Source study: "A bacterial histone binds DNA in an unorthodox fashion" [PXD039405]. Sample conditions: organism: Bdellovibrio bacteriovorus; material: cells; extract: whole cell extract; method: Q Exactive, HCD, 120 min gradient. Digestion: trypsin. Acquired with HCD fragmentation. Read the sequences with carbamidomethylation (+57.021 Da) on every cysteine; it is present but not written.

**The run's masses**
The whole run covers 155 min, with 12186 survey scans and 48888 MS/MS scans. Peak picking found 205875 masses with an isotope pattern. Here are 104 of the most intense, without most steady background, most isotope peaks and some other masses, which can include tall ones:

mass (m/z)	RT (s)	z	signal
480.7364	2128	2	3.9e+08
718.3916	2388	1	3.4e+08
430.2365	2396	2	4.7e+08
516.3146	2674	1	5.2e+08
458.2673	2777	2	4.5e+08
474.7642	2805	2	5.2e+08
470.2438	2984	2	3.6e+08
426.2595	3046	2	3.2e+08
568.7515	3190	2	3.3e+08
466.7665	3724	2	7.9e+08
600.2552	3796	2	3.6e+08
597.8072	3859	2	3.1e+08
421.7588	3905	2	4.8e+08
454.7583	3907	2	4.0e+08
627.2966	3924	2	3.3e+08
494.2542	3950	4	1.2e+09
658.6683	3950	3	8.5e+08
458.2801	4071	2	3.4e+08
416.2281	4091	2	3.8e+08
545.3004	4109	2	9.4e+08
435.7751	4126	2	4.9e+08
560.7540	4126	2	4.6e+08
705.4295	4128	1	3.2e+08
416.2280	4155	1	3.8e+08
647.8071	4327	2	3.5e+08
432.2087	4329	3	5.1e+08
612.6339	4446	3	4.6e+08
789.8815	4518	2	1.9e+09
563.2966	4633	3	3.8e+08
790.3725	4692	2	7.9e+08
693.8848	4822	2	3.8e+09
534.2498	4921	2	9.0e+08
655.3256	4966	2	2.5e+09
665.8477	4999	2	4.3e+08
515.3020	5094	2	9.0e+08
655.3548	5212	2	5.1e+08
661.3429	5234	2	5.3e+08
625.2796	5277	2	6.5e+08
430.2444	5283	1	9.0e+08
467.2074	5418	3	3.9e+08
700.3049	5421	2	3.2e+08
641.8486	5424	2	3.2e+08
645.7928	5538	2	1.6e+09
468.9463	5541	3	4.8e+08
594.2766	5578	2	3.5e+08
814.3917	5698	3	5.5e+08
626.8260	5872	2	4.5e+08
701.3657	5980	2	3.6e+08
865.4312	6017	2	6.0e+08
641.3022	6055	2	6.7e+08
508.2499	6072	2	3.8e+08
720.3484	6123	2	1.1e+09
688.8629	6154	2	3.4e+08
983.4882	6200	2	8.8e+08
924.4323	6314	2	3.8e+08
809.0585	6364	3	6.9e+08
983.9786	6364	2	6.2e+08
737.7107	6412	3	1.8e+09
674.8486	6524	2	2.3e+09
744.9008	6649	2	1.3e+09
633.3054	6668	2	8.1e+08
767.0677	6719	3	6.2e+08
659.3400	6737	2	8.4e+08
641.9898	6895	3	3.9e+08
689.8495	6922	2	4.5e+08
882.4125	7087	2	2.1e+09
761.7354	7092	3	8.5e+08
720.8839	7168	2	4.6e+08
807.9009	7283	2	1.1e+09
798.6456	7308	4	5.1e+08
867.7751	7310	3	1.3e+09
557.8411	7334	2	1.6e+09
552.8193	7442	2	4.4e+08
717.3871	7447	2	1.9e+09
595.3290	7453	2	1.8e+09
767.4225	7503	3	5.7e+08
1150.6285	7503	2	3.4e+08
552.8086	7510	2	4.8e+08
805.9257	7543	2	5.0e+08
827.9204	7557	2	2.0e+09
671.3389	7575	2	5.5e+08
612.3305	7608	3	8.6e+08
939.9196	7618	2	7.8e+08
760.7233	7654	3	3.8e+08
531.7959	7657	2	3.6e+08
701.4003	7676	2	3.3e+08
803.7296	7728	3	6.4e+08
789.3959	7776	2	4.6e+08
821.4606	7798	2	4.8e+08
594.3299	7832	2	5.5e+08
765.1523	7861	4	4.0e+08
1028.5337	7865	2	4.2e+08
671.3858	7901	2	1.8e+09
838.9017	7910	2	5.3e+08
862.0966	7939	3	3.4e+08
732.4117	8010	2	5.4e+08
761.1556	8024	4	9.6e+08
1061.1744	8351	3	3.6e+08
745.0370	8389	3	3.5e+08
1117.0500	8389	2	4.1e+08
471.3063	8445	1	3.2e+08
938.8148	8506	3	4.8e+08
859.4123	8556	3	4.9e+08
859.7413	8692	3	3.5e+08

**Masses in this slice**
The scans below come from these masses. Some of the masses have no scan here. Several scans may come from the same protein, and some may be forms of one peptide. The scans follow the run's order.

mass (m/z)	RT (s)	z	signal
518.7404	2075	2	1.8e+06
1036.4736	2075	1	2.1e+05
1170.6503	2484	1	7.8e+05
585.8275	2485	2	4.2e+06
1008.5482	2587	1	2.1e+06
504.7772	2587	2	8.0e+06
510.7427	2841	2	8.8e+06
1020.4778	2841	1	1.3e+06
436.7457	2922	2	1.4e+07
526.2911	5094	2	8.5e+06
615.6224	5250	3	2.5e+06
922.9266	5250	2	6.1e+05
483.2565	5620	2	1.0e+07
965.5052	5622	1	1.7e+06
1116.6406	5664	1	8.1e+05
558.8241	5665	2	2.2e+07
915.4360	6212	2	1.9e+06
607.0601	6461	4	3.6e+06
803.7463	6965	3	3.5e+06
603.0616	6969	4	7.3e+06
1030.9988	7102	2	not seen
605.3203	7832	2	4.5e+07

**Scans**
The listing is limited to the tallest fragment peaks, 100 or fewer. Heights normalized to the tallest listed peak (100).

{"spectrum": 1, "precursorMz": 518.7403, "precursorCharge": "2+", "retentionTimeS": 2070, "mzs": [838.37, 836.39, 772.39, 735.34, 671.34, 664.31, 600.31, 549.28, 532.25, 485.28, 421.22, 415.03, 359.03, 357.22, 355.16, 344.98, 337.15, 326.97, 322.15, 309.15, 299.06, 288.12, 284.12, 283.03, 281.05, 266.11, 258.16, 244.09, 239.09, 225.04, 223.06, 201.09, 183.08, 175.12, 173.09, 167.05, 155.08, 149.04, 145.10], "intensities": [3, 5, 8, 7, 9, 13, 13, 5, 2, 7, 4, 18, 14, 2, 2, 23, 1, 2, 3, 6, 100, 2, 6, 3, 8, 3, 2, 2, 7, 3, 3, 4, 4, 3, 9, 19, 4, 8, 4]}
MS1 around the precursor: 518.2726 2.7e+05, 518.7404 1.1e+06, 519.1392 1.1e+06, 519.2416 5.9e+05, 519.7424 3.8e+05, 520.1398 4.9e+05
Sequences that fit:
* EATADQVM[Oxidation]R, probability 99%
From: PLD phosphodiesterase domain-containing protein (Bd1257, Q6MNJ6)
Peak identities: a2 = 173.09; y1 = 175.12; b2-H2O = 183.08; b2 = 201.09; y2-CH4SO = 258.16; b3-H2O = 284.12; y2 = 322.15; b4-H2O = 355.16; y3-CH4SO = 357.22; y3 = 421.22; y4-CH4SO = 485.28; y4-NH3 = 532.25; y4 = 549.28; y5-CH4SO = 600.31; y5 = 664.31; y6-CH4SO = 671.34; y6 = 735.34; y7-CH4SO = 772.39; y7 = 836.39

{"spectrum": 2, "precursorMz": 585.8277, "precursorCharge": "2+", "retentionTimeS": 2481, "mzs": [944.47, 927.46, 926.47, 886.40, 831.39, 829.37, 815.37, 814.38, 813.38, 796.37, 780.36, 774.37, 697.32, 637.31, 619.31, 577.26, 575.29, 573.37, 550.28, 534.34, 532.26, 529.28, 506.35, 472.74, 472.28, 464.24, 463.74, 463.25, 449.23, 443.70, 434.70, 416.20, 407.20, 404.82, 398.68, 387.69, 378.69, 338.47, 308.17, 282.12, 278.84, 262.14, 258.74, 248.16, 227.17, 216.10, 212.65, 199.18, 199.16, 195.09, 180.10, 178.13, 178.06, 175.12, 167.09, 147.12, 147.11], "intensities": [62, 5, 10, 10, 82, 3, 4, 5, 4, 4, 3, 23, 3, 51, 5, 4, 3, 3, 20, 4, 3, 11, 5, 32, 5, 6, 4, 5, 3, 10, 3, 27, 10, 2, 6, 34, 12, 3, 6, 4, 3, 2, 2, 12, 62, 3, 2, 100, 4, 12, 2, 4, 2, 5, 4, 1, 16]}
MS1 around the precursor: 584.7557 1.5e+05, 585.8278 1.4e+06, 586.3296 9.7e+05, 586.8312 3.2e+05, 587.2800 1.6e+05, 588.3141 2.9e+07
Sequences that fit:
* LIIGHSSTNTK, probability 99%
From: PLD phosphodiesterase domain-containing protein (Bd1257, Q6MNJ6)
Peak identities: y1 = 147.11; int GH-CO = 167.09; int GH = 195.09; a2 = 199.18; int TN = 216.10; b2 = 227.17; y2 = 248.16; int GHS = 282.12; int IGH = 308.17; y7-H2O++ = 378.69; y7++ = 387.69; y8-H2O++ = 407.20; y8++ = 416.20; y4 = 463.25; y9-H2O++ = 463.74; y9-NH3++ = 464.24; y9++ = 472.74; a5 = 506.35; y10++ = 529.28; b5 = 534.34; y5 = 550.28; y6-H2O = 619.31; y6 = 637.31; y7 = 774.37; y8-H2O = 813.38; y8-NH3 = 814.38; y8 = 831.39; y9-H2O = 926.47; y9-NH3 = 927.46; y9 = 944.47

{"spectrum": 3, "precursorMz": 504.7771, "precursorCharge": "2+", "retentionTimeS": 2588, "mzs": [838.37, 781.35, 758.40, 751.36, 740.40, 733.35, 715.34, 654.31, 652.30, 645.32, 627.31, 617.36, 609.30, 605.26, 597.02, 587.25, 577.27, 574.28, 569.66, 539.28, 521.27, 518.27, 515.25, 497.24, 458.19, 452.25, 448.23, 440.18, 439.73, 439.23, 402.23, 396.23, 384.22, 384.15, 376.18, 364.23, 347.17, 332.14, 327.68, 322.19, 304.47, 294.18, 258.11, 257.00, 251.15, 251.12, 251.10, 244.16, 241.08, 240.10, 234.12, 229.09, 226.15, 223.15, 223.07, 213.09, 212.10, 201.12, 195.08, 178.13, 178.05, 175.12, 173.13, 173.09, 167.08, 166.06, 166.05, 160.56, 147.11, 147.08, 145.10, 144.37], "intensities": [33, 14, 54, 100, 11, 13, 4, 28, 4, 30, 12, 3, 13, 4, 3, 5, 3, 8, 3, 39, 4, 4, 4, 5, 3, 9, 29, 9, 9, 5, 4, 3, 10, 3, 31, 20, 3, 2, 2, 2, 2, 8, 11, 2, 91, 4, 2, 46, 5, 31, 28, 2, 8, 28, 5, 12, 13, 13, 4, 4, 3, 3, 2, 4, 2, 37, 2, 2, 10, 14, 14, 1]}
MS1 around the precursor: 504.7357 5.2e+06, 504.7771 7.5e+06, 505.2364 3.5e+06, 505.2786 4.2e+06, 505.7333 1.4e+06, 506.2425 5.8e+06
Sequences that fit:
* IHLAGDGTPK, probability 99%
From: PLD phosphodiesterase domain-containing protein (Bd1257, Q6MNJ6)
Peak identities: y1 = 147.11; a2 = 223.15; y2-H2O = 226.15; y2 = 244.16; b2 = 251.15; int HLA = 322.19; b3 = 364.23; y4-H2O = 384.22; y4 = 402.23; y9-H2O++ = 439.23; y9++ = 448.23; y6 = 574.28; y7-H2O = 627.31; y7 = 645.32; y8-H2O = 740.40; y8 = 758.40
Probable second peptide in the scan: EQPDSGTFK, 2+, precursor 504.74. Ions: b2 = 258.11; y2 = 294.18; y4 = 452.25; y5 = 539.28; y6 = 654.31; y7 = 751.36

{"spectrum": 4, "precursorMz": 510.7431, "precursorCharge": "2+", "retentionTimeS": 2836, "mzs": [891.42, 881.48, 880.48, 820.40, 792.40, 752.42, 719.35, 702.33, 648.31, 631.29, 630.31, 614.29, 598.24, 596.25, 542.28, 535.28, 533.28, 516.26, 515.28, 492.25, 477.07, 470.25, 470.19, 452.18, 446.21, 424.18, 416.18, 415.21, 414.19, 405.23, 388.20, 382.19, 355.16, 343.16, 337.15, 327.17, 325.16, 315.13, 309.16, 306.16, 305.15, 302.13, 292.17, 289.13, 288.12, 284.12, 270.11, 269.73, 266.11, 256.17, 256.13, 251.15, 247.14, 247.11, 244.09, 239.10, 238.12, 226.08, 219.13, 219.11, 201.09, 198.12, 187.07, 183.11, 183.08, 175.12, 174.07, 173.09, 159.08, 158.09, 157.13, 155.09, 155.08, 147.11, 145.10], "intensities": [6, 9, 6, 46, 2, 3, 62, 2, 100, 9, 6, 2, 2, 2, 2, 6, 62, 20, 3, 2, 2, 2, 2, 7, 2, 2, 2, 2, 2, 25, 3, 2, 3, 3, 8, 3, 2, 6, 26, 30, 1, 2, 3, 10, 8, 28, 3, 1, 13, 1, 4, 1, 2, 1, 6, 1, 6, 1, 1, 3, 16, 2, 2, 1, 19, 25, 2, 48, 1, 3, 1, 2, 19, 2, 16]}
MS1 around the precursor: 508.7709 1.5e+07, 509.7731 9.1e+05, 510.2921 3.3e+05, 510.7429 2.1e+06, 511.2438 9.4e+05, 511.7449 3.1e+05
Against scan 1, the neutral mass is about 15.99 Da lighter. Shared peaks include scan 1's b2 and y1. Moved by the same mass: scan 1's y2 to 306.16, y3 to 405.23, y4 to 533.28, y5 to 648.31, y6 to 719.35.
Sequences that fit:
* EATADQVMR, probability 99%
From: PLD phosphodiesterase domain-containing protein (Bd1257, Q6MNJ6)
Peak identities: y1-NH3 = 158.09; int AD-CO = 159.08; a2 = 173.09; y1 = 175.12; b2-H2O = 183.08; int AD = 187.07; b2 = 201.09; int DQ = 244.09; int TAD-H2O = 270.11; b3-H2O = 284.12; int TAD = 288.12; y2-NH3 = 289.13; b3 = 302.13; y2 = 306.16; int ADQ = 315.13; int DQV = 343.16; b4-H2O = 355.16; y3-NH3 = 388.20; y3 = 405.23; int ADQV = 414.19; int TADQ = 416.18; b5-H2O = 470.19; y4-H2O = 515.28; y4-NH3 = 516.26; y4 = 533.28; b6-H2O = 598.24; y5-NH3 = 631.29; y5 = 648.31; y6 = 719.35; y7 = 820.40; y8 = 891.42

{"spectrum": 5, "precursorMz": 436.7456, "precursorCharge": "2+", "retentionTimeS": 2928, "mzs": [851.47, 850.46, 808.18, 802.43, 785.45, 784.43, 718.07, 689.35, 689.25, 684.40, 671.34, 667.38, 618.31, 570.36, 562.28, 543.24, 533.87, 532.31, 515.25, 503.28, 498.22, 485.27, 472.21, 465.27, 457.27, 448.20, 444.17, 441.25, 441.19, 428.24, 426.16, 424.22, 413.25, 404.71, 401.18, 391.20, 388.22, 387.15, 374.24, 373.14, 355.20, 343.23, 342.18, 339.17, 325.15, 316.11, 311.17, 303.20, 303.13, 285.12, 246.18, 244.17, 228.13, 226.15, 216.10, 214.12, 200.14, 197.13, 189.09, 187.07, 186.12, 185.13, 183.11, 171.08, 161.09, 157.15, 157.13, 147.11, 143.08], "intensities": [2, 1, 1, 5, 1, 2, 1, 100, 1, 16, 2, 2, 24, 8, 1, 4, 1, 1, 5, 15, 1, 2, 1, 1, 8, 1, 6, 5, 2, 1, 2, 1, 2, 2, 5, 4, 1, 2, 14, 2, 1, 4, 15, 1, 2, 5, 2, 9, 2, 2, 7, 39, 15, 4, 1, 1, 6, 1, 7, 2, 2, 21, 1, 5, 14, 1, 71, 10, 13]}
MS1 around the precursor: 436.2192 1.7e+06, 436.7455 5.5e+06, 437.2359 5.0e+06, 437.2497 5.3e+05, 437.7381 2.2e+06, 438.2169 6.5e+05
Sequences that fit:
* STNINVPK, probability 99%
From: PLD phosphodiesterase domain-containing protein (Bd1257, Q6MNJ6)
Peak identities: y1 = 147.11; a2 = 161.09; b2-H2O = 171.08; b2 = 189.09; y2-H2O = 226.15; y2 = 244.17; b3-H2O = 285.12; b3 = 303.13; int NVP = 311.17; int NIN = 342.18; y3 = 343.23; int NINV = 441.25; y4 = 457.27; y5 = 570.36; y6-NH3 = 667.38; y6 = 684.40; y7 = 785.45
Probable second peptide in the scan: ALADEAGVK, 2+, precursor 437.24. Ions: b2 = 185.13; y2 = 246.18; y3 = 303.20; y4 = 374.24; y5 = 503.28; y6 = 618.31; y7 = 689.35; y8 = 802.43

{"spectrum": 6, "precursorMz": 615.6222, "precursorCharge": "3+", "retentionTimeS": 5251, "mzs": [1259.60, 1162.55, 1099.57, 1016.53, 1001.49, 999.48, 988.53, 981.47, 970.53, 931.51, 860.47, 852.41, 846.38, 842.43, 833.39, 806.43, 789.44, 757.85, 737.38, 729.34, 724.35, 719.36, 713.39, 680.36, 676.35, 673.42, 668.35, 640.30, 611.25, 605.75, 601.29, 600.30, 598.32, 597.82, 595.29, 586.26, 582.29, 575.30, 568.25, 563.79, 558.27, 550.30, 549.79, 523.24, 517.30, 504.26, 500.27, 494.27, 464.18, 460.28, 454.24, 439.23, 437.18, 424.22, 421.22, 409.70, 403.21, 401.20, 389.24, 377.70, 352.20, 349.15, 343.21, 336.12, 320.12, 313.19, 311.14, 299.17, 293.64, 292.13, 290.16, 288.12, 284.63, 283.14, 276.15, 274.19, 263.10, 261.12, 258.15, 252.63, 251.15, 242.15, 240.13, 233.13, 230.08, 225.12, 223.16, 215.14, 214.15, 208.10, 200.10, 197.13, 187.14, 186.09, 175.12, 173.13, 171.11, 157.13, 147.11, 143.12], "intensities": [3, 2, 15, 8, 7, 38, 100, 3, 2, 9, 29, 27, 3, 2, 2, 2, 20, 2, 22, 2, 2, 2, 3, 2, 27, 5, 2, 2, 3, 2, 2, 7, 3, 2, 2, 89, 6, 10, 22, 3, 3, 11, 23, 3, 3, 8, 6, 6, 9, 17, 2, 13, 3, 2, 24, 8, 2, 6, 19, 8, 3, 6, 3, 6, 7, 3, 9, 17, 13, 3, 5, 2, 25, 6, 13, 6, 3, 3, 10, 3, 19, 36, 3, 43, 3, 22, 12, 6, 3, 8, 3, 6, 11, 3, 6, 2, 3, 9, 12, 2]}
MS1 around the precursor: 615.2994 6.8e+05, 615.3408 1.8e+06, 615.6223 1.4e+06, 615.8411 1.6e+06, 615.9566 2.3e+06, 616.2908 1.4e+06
Sequences that fit:
* HITSM[Oxidation]PYFDGYQLEK, probability 99%
From: PLD phosphodiesterase domain-containing protein (Bd1257, Q6MNJ6)
Peak identities: y1 = 147.11; a2 = 223.16; b2 = 251.15; y2-H2O = 258.15; y2 = 276.15; b5-H2O++ = 284.63; b5++ = 293.64; int FDG = 320.12; int TSM[Oxidation] = 336.12; int GYQ = 349.15; b3 = 352.20; y3 = 389.24; b4-H2O = 421.22; b4 = 439.23; int DGYQ = 464.18; y4-NH3 = 500.27; y4 = 517.30; a5 = 558.27; b5-H2O = 568.25; b5 = 586.26; y5 = 680.36; y6-H2O = 719.36; y6 = 737.38; b7 = 846.38; y7 = 852.41; y8-H2O = 981.47; y8 = 999.48; y10 = 1259.60
Probable second peptide in the scan: LQGAALTDALEK, 2+, precursor 615.34. Ions: b2 = 242.15; b3 = 299.17; y4 = 460.28; y6 = 676.35; y7 = 789.44; y8 = 860.47; y9 = 931.51; y10 = 988.53

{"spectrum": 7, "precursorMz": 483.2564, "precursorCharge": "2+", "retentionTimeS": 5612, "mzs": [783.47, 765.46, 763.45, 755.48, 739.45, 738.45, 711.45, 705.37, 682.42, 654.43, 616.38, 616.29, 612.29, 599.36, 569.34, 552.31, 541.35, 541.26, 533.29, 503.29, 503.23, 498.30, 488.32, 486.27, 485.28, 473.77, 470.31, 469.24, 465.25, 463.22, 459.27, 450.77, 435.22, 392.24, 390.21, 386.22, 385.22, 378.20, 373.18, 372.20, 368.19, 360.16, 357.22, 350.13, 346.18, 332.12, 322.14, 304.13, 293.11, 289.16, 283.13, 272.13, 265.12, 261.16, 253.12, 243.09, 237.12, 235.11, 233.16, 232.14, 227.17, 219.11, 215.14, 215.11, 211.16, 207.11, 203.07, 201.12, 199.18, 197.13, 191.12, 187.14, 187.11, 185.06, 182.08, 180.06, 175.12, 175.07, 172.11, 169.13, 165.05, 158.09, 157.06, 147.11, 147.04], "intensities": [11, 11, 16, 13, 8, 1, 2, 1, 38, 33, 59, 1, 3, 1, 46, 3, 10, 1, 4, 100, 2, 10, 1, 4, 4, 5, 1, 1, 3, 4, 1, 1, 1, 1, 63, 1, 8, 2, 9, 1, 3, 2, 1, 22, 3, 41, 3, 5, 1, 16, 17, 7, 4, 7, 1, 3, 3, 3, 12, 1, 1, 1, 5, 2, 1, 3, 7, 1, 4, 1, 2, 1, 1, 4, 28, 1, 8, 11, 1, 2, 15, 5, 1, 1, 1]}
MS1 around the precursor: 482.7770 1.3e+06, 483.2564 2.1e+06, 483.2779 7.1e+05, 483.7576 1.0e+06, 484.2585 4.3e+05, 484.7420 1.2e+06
Sequences that fit:
* DSFLITGGR, probability 99%
From: PLD phosphodiesterase domain-containing protein (Bd1257, Q6MNJ6)
Peak identities: y1-NH3 = 158.09; a2 = 175.07; y1 = 175.12; b2-H2O = 185.06; int IT-CO = 187.14; int IT-H2O = 197.13; int LI-CO = 199.18; b2 = 203.07; int SF-CO = 207.11; y2-NH3 = 215.11; int IT = 215.14; int LI = 227.17; y2 = 232.14; int FL-CO = 233.16; int SF = 235.11; int FL = 261.16; y3-NH3 = 272.13; y3 = 289.16; a3 = 322.14; b3-H2O = 332.12; b3 = 350.13; y4-H2O = 372.20; y4-NH3 = 373.18; y4 = 390.21; a4 = 435.22; b4 = 463.22; y5-H2O = 485.28; y5-NH3 = 486.27; y5 = 503.29; y6-NH3 = 599.36; y6 = 616.38; y7 = 763.45

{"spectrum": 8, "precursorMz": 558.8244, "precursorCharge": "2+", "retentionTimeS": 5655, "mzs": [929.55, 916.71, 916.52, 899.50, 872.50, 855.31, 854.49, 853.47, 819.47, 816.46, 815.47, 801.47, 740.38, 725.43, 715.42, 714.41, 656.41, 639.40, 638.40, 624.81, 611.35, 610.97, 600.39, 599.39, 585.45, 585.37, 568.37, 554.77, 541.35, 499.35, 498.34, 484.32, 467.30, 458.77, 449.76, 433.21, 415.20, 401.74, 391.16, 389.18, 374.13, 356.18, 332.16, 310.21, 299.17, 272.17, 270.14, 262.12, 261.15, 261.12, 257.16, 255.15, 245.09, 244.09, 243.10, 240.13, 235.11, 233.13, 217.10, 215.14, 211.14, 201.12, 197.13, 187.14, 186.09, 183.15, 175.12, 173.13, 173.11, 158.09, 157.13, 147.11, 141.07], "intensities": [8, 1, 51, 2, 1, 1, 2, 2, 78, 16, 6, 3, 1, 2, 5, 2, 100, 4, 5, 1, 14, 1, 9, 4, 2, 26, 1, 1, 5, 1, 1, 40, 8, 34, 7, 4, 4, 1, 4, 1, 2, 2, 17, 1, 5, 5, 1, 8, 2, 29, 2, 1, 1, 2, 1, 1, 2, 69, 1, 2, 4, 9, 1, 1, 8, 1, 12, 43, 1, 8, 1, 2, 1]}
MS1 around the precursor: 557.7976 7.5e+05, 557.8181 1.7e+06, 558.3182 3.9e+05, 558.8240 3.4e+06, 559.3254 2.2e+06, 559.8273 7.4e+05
Sequences that fit:
* SLPYATPLVR, probability 99%
From: PLD phosphodiesterase domain-containing protein (Bd1257, Q6MNJ6)
Peak identities: y1-NH3 = 158.09; a2 = 173.13; y1 = 175.12; int LP-CO = 183.15; b2 = 201.12; int LP = 211.14; int PY-CO = 233.13; int YA = 235.11; y2-NH3 = 257.16; int PY = 261.12; int ATP = 270.14; int PYA = 332.16; int PYAT = 433.21; y8-H2O++ = 449.76; y8++ = 458.77; y4-NH3 = 467.30; y4 = 484.32; y5 = 585.37; y6-H2O = 638.40; y6 = 656.41; y7 = 819.47; y8-NH3 = 899.50; y8 = 916.52

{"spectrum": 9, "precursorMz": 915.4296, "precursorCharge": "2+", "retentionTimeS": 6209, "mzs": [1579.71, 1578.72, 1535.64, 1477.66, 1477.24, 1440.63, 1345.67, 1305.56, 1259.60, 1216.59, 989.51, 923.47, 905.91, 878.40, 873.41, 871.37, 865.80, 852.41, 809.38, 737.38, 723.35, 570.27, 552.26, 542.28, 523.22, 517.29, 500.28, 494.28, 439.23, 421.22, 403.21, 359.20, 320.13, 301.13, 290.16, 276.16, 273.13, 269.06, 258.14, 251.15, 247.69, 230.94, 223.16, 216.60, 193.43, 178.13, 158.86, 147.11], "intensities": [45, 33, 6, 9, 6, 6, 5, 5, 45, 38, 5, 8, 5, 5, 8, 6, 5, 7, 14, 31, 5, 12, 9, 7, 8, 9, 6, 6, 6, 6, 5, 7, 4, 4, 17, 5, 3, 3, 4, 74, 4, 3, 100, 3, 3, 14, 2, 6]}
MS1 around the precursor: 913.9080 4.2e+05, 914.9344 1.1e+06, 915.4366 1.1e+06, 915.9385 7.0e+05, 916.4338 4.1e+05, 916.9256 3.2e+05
Sequences that fit:
* HITSMPYFDGYQLEK as its M+1 isotope, probability 99%
From: PLD phosphodiesterase domain-containing protein (Bd1257, Q6MNJ6)
Peak identities: y1 = 147.11; a2 = 223.16; b2 = 251.15; y2-H2O = 258.14; y2 = 276.16; int TSM = 320.13; b4-H2O = 421.22; b4 = 439.23; y4 = 517.29; int PYFD = 523.22; b5-H2O = 552.26; b5 = 570.27; y6 = 737.38; y7 = 852.41; p-H2O++ = 905.91; y10 = 1259.60; b12 = 1440.63; y12 = 1477.66; y13 = 1578.72

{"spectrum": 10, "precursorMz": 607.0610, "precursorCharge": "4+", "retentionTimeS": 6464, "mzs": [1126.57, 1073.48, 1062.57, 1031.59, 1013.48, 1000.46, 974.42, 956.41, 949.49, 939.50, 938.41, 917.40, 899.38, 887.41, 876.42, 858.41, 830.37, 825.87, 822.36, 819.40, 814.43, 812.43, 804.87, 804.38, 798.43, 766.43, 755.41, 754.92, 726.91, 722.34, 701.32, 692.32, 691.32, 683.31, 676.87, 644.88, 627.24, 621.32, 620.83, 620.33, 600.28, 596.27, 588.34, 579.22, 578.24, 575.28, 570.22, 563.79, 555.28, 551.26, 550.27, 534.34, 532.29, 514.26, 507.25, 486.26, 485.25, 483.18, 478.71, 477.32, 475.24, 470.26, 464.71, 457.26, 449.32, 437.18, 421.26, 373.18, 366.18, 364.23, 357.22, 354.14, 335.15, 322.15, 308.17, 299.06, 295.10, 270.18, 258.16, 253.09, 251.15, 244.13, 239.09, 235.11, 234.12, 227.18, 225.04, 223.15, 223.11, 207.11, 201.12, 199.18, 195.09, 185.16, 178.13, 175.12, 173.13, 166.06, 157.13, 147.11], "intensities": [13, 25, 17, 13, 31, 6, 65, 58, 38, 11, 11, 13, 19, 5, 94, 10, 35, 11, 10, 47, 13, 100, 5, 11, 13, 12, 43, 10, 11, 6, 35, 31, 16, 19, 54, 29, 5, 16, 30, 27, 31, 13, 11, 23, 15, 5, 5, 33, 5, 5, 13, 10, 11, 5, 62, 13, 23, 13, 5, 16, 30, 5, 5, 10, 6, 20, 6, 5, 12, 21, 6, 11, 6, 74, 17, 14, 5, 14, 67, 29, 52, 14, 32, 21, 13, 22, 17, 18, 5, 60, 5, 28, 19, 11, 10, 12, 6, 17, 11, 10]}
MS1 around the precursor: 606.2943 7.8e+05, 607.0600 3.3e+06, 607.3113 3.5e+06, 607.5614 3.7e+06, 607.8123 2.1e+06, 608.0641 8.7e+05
Sequences that fit:
* SFIHDTESGVLILHGPTALDM[Oxidation]R, probability 99%
From: PLD phosphodiesterase domain-containing protein (Bd1257, Q6MNJ6)
Peak identities: y1 = 175.12; int HG = 195.09; int LI-CO = 199.18; a2 = 207.11; int IH-CO = 223.15; int LI = 227.18; b4-H2O++ = 234.12; b2 = 235.11; int SGV = 244.13; int IH = 251.15; int HD = 253.09; y2-CH4SO = 258.16; int GVL = 270.18; int LHG = 308.17; y2 = 322.15; int HDT = 354.14; int SGVL = 357.22; int ILH = 364.23; int IHD = 366.18; y3-CH4SO = 373.18; int ILHG = 421.26; y3 = 437.18; a4 = 457.26; y9-CH4SO++ = 475.24; int LILH = 477.32; b9-H2O++ = 478.71; int HDTE = 483.18; b4 = 485.25; y4-CH4SO = 486.26; y9++ = 507.25; y4 = 550.27; y10-NH3++ = 555.28; y10++ = 563.79; b5 = 600.28; y11++ = 620.33; y11++ isotope = 620.83; y12++ = 676.87; b6-H2O = 683.31; b6 = 701.32; y6 = 722.34; y14++ = 754.92; y7-CH4SO = 755.41; y15-CH4SO++ = 766.43; y15++ = 798.43; y7 = 819.40; b7 = 830.37; y8-H2O = 858.41; y8 = 876.42; b8-H2O = 899.38; b8 = 917.40; y9-CH4SO = 949.49; b9-H2O = 956.41; b9 = 974.42; y9 = 1013.48; y10-CH4SO = 1062.57; b10 = 1073.48; y10 = 1126.57

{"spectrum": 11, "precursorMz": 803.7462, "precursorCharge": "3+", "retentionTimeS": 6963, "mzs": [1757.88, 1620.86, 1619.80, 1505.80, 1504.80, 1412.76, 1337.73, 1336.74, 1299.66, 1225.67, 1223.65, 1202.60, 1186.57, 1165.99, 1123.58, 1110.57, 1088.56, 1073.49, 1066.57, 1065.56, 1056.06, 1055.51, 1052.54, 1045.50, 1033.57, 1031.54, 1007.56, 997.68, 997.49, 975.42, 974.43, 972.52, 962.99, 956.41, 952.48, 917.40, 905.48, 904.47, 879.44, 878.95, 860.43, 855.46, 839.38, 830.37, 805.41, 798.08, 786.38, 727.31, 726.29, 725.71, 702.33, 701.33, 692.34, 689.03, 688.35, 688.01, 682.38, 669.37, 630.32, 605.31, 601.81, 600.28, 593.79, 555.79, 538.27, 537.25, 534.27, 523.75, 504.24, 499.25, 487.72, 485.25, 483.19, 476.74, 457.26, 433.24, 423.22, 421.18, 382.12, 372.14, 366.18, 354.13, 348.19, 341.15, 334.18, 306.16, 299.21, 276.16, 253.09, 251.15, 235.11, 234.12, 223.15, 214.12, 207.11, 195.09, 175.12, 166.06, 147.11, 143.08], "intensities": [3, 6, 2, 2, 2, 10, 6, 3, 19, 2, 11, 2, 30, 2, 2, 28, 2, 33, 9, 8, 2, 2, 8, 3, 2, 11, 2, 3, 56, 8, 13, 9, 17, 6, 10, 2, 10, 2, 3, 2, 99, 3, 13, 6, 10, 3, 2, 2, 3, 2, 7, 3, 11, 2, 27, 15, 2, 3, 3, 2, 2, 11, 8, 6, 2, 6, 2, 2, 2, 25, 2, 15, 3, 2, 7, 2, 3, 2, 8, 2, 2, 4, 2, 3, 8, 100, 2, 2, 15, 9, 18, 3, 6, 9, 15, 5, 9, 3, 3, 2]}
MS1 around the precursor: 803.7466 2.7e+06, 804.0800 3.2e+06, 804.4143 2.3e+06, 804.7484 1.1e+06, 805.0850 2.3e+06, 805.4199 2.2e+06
Relative to scan 10, this peptide measures about 16.00 Da lighter. Shared peaks include scan 10's b4, b5, b6, b7, b8, b9, b10 and y1. Shifted by that mass: scan 10's y2 to 306.16, y3 to 421.18, y4 to 534.27, y8 to 860.43, y9 to 997.49.
Sequences that fit:
* SFIHDTESGVLILHGPTALDMR, probability 99%
From: PLD phosphodiesterase domain-containing protein (Bd1257, Q6MNJ6)
Peak identities: y1 = 175.12; int HG = 195.09; a2 = 207.11; int IH-CO = 223.15; b4-H2O++ = 234.12; b2 = 235.11; int IH = 251.15; int HD = 253.09; y2 = 306.16; b3 = 348.19; int IHD = 366.18; y3 = 421.18; a4 = 457.26; b4 = 485.25; b9++ = 487.72; y9++ = 499.25; y4 = 534.27; b10++ = 537.25; y10++ = 555.79; b11++ = 593.79; b5 = 600.28; y5 = 605.31; y19+++ = 688.01; y6-H2O = 688.35; b6 = 701.33; y20+++ = 725.71; y7-NH3 = 786.38; p-NH3+++ = 798.08; b7 = 830.37; y8 = 860.43; y17++ = 905.48; b8 = 917.40; b9-H2O = 956.41; y18++ = 962.99; b9 = 974.43; y9 = 997.49; y19++ = 1031.54; a10 = 1045.50; b20++ = 1052.54; b10 = 1073.49; y10 = 1110.57; b11 = 1186.57; y11 = 1223.65; b12 = 1299.66; y12 = 1336.74; b13 = 1412.76

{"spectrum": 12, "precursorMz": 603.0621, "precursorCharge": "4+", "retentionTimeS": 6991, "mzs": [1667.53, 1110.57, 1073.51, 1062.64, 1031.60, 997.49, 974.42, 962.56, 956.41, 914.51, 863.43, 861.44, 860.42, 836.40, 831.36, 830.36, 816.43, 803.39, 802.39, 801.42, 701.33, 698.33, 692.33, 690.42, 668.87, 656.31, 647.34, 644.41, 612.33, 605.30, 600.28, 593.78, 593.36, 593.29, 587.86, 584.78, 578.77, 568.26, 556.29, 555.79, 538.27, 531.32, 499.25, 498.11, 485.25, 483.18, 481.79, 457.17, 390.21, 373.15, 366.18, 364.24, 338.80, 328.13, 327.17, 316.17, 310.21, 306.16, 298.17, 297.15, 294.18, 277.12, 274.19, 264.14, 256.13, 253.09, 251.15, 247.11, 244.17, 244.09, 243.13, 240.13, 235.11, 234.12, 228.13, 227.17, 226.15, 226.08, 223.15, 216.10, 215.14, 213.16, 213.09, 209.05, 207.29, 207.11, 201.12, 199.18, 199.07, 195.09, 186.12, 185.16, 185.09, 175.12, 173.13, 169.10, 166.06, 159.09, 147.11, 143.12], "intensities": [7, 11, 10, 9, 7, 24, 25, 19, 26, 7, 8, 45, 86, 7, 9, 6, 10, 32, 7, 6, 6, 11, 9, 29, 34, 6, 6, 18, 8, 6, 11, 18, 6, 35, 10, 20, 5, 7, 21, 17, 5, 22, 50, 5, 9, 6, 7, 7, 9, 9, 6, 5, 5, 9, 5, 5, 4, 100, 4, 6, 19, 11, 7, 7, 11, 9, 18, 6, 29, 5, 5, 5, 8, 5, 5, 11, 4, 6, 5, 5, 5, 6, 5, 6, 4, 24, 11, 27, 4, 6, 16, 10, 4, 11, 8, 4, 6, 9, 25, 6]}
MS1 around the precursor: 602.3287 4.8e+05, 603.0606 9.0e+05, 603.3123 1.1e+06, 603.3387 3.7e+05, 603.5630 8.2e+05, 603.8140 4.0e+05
The same neutral mass as scan 11, at another charge and at about the same time. The peaks in common include that scan's b11++, y1, y2, y8, y9, y9++, y10 and y10++.
Sequences that fit:
* SFIHDTESGVLILHGPTALDMR, probability 99%
From: PLD phosphodiesterase domain-containing protein (Bd1257, Q6MNJ6)
Peak identities: y1 = 175.12; int VL-CO = 185.16; int HG = 195.09; int LI-CO = 199.18; a2 = 207.11; int VL = 213.16; int IH-CO = 223.15; int LI = 227.17; b4-H2O++ = 234.12; b2 = 235.11; b4++ = 243.13; int IH = 251.15; int HD = 253.09; int GPT = 256.13; y2 = 306.16; int ILH = 364.24; int IHD = 366.18; int HDTE = 483.18; b4 = 485.25; y9++ = 499.25; y10++ = 555.79; y10++ isotope = 556.29; b11-H2O++ = 584.78; b11++ = 593.78; b5 = 600.28; y5 = 605.30; y11++ = 612.33; y12++ = 668.87; b6 = 701.33; b7 = 830.36; y8 = 860.42; b9-H2O = 956.41; b9 = 974.42; y9 = 997.49; b10 = 1073.51; y10 = 1110.57

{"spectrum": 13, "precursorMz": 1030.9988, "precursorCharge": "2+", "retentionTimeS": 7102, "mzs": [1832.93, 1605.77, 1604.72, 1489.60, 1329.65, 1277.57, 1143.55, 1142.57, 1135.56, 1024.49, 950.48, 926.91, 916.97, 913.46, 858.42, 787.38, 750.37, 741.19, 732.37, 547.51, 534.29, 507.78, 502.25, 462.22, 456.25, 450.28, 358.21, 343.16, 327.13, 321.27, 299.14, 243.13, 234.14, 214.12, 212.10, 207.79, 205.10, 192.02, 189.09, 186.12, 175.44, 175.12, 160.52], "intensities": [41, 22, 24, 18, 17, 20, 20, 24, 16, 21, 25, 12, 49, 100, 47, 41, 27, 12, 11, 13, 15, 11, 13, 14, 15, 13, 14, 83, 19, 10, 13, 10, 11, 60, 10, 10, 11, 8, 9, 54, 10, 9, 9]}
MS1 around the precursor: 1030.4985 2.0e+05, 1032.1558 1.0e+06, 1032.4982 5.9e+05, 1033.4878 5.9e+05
Sequences that fit:
* NVEIFEWTQPNSIMHSK as its M+1 isotope, probability 85%
From: PLD phosphodiesterase domain-containing protein (Bd1257, Q6MNJ6)
Peak identities: a2 = 186.12; b2 = 214.12; y2 = 234.14; int PNS = 299.14; b3 = 343.16; b4 = 456.25; y4 = 502.25; y8 = 913.46; y9-NH3 = 1024.49; y10 = 1142.57

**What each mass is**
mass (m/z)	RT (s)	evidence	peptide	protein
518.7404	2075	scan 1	EATADQVM[Oxidation]R	PLD phosphodiesterase domain-containing protein (Q6MNJ6)
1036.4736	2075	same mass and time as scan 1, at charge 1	EATADQVM[Oxidation]R	PLD phosphodiesterase domain-containing protein (Q6MNJ6)
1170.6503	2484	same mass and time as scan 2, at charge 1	LIIGHSSTNTK	PLD phosphodiesterase domain-containing protein (Q6MNJ6)
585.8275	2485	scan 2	LIIGHSSTNTK	PLD phosphodiesterase domain-containing protein (Q6MNJ6)
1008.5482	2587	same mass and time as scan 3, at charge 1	IHLAGDGTPK	PLD phosphodiesterase domain-containing protein (Q6MNJ6)
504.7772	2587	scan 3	IHLAGDGTPK	PLD phosphodiesterase domain-containing protein (Q6MNJ6)
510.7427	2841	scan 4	EATADQVMR	PLD phosphodiesterase domain-containing protein (Q6MNJ6)
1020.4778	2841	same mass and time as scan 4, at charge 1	EATADQVMR	PLD phosphodiesterase domain-containing protein (Q6MNJ6)
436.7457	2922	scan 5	STNINVPK	PLD phosphodiesterase domain-containing protein (Q6MNJ6)
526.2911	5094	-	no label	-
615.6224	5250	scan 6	HITSM[Oxidation]PYFDGYQLEK	PLD phosphodiesterase domain-containing protein (Q6MNJ6)
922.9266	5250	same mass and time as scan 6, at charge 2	HITSM[Oxidation]PYFDGYQLEK	PLD phosphodiesterase domain-containing protein (Q6MNJ6)
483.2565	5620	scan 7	DSFLITGGR	PLD phosphodiesterase domain-containing protein (Q6MNJ6)
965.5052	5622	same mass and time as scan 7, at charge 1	DSFLITGGR	PLD phosphodiesterase domain-containing protein (Q6MNJ6)
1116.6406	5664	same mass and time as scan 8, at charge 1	SLPYATPLVR	PLD phosphodiesterase domain-containing protein (Q6MNJ6)
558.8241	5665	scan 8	SLPYATPLVR	PLD phosphodiesterase domain-containing protein (Q6MNJ6)
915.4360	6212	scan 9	HITSMPYFDGYQLEK as its M+1 isotope	PLD phosphodiesterase domain-containing protein (Q6MNJ6)
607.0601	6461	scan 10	SFIHDTESGVLILHGPTALDM[Oxidation]R	PLD phosphodiesterase domain-containing protein (Q6MNJ6)
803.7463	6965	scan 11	SFIHDTESGVLILHGPTALDMR	PLD phosphodiesterase domain-containing protein (Q6MNJ6)
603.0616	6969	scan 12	SFIHDTESGVLILHGPTALDMR	PLD phosphodiesterase domain-containing protein (Q6MNJ6)
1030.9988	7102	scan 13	NVEIFEWTQPNSIMHSK as its M+1 isotope	PLD phosphodiesterase domain-containing protein (Q6MNJ6)
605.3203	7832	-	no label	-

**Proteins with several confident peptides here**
- Scans 1, 2, 3, 4, 5, 6, 7, 8, 9, 10, 11, 12 and 13: 9 peptides of PLD phosphodiesterase domain-containing protein (Bd1257, Q6MNJ6). These scans cover residues 438-457, 525-541, 544-568, 614-623, 639-655 and 675-696 of its 730 residues.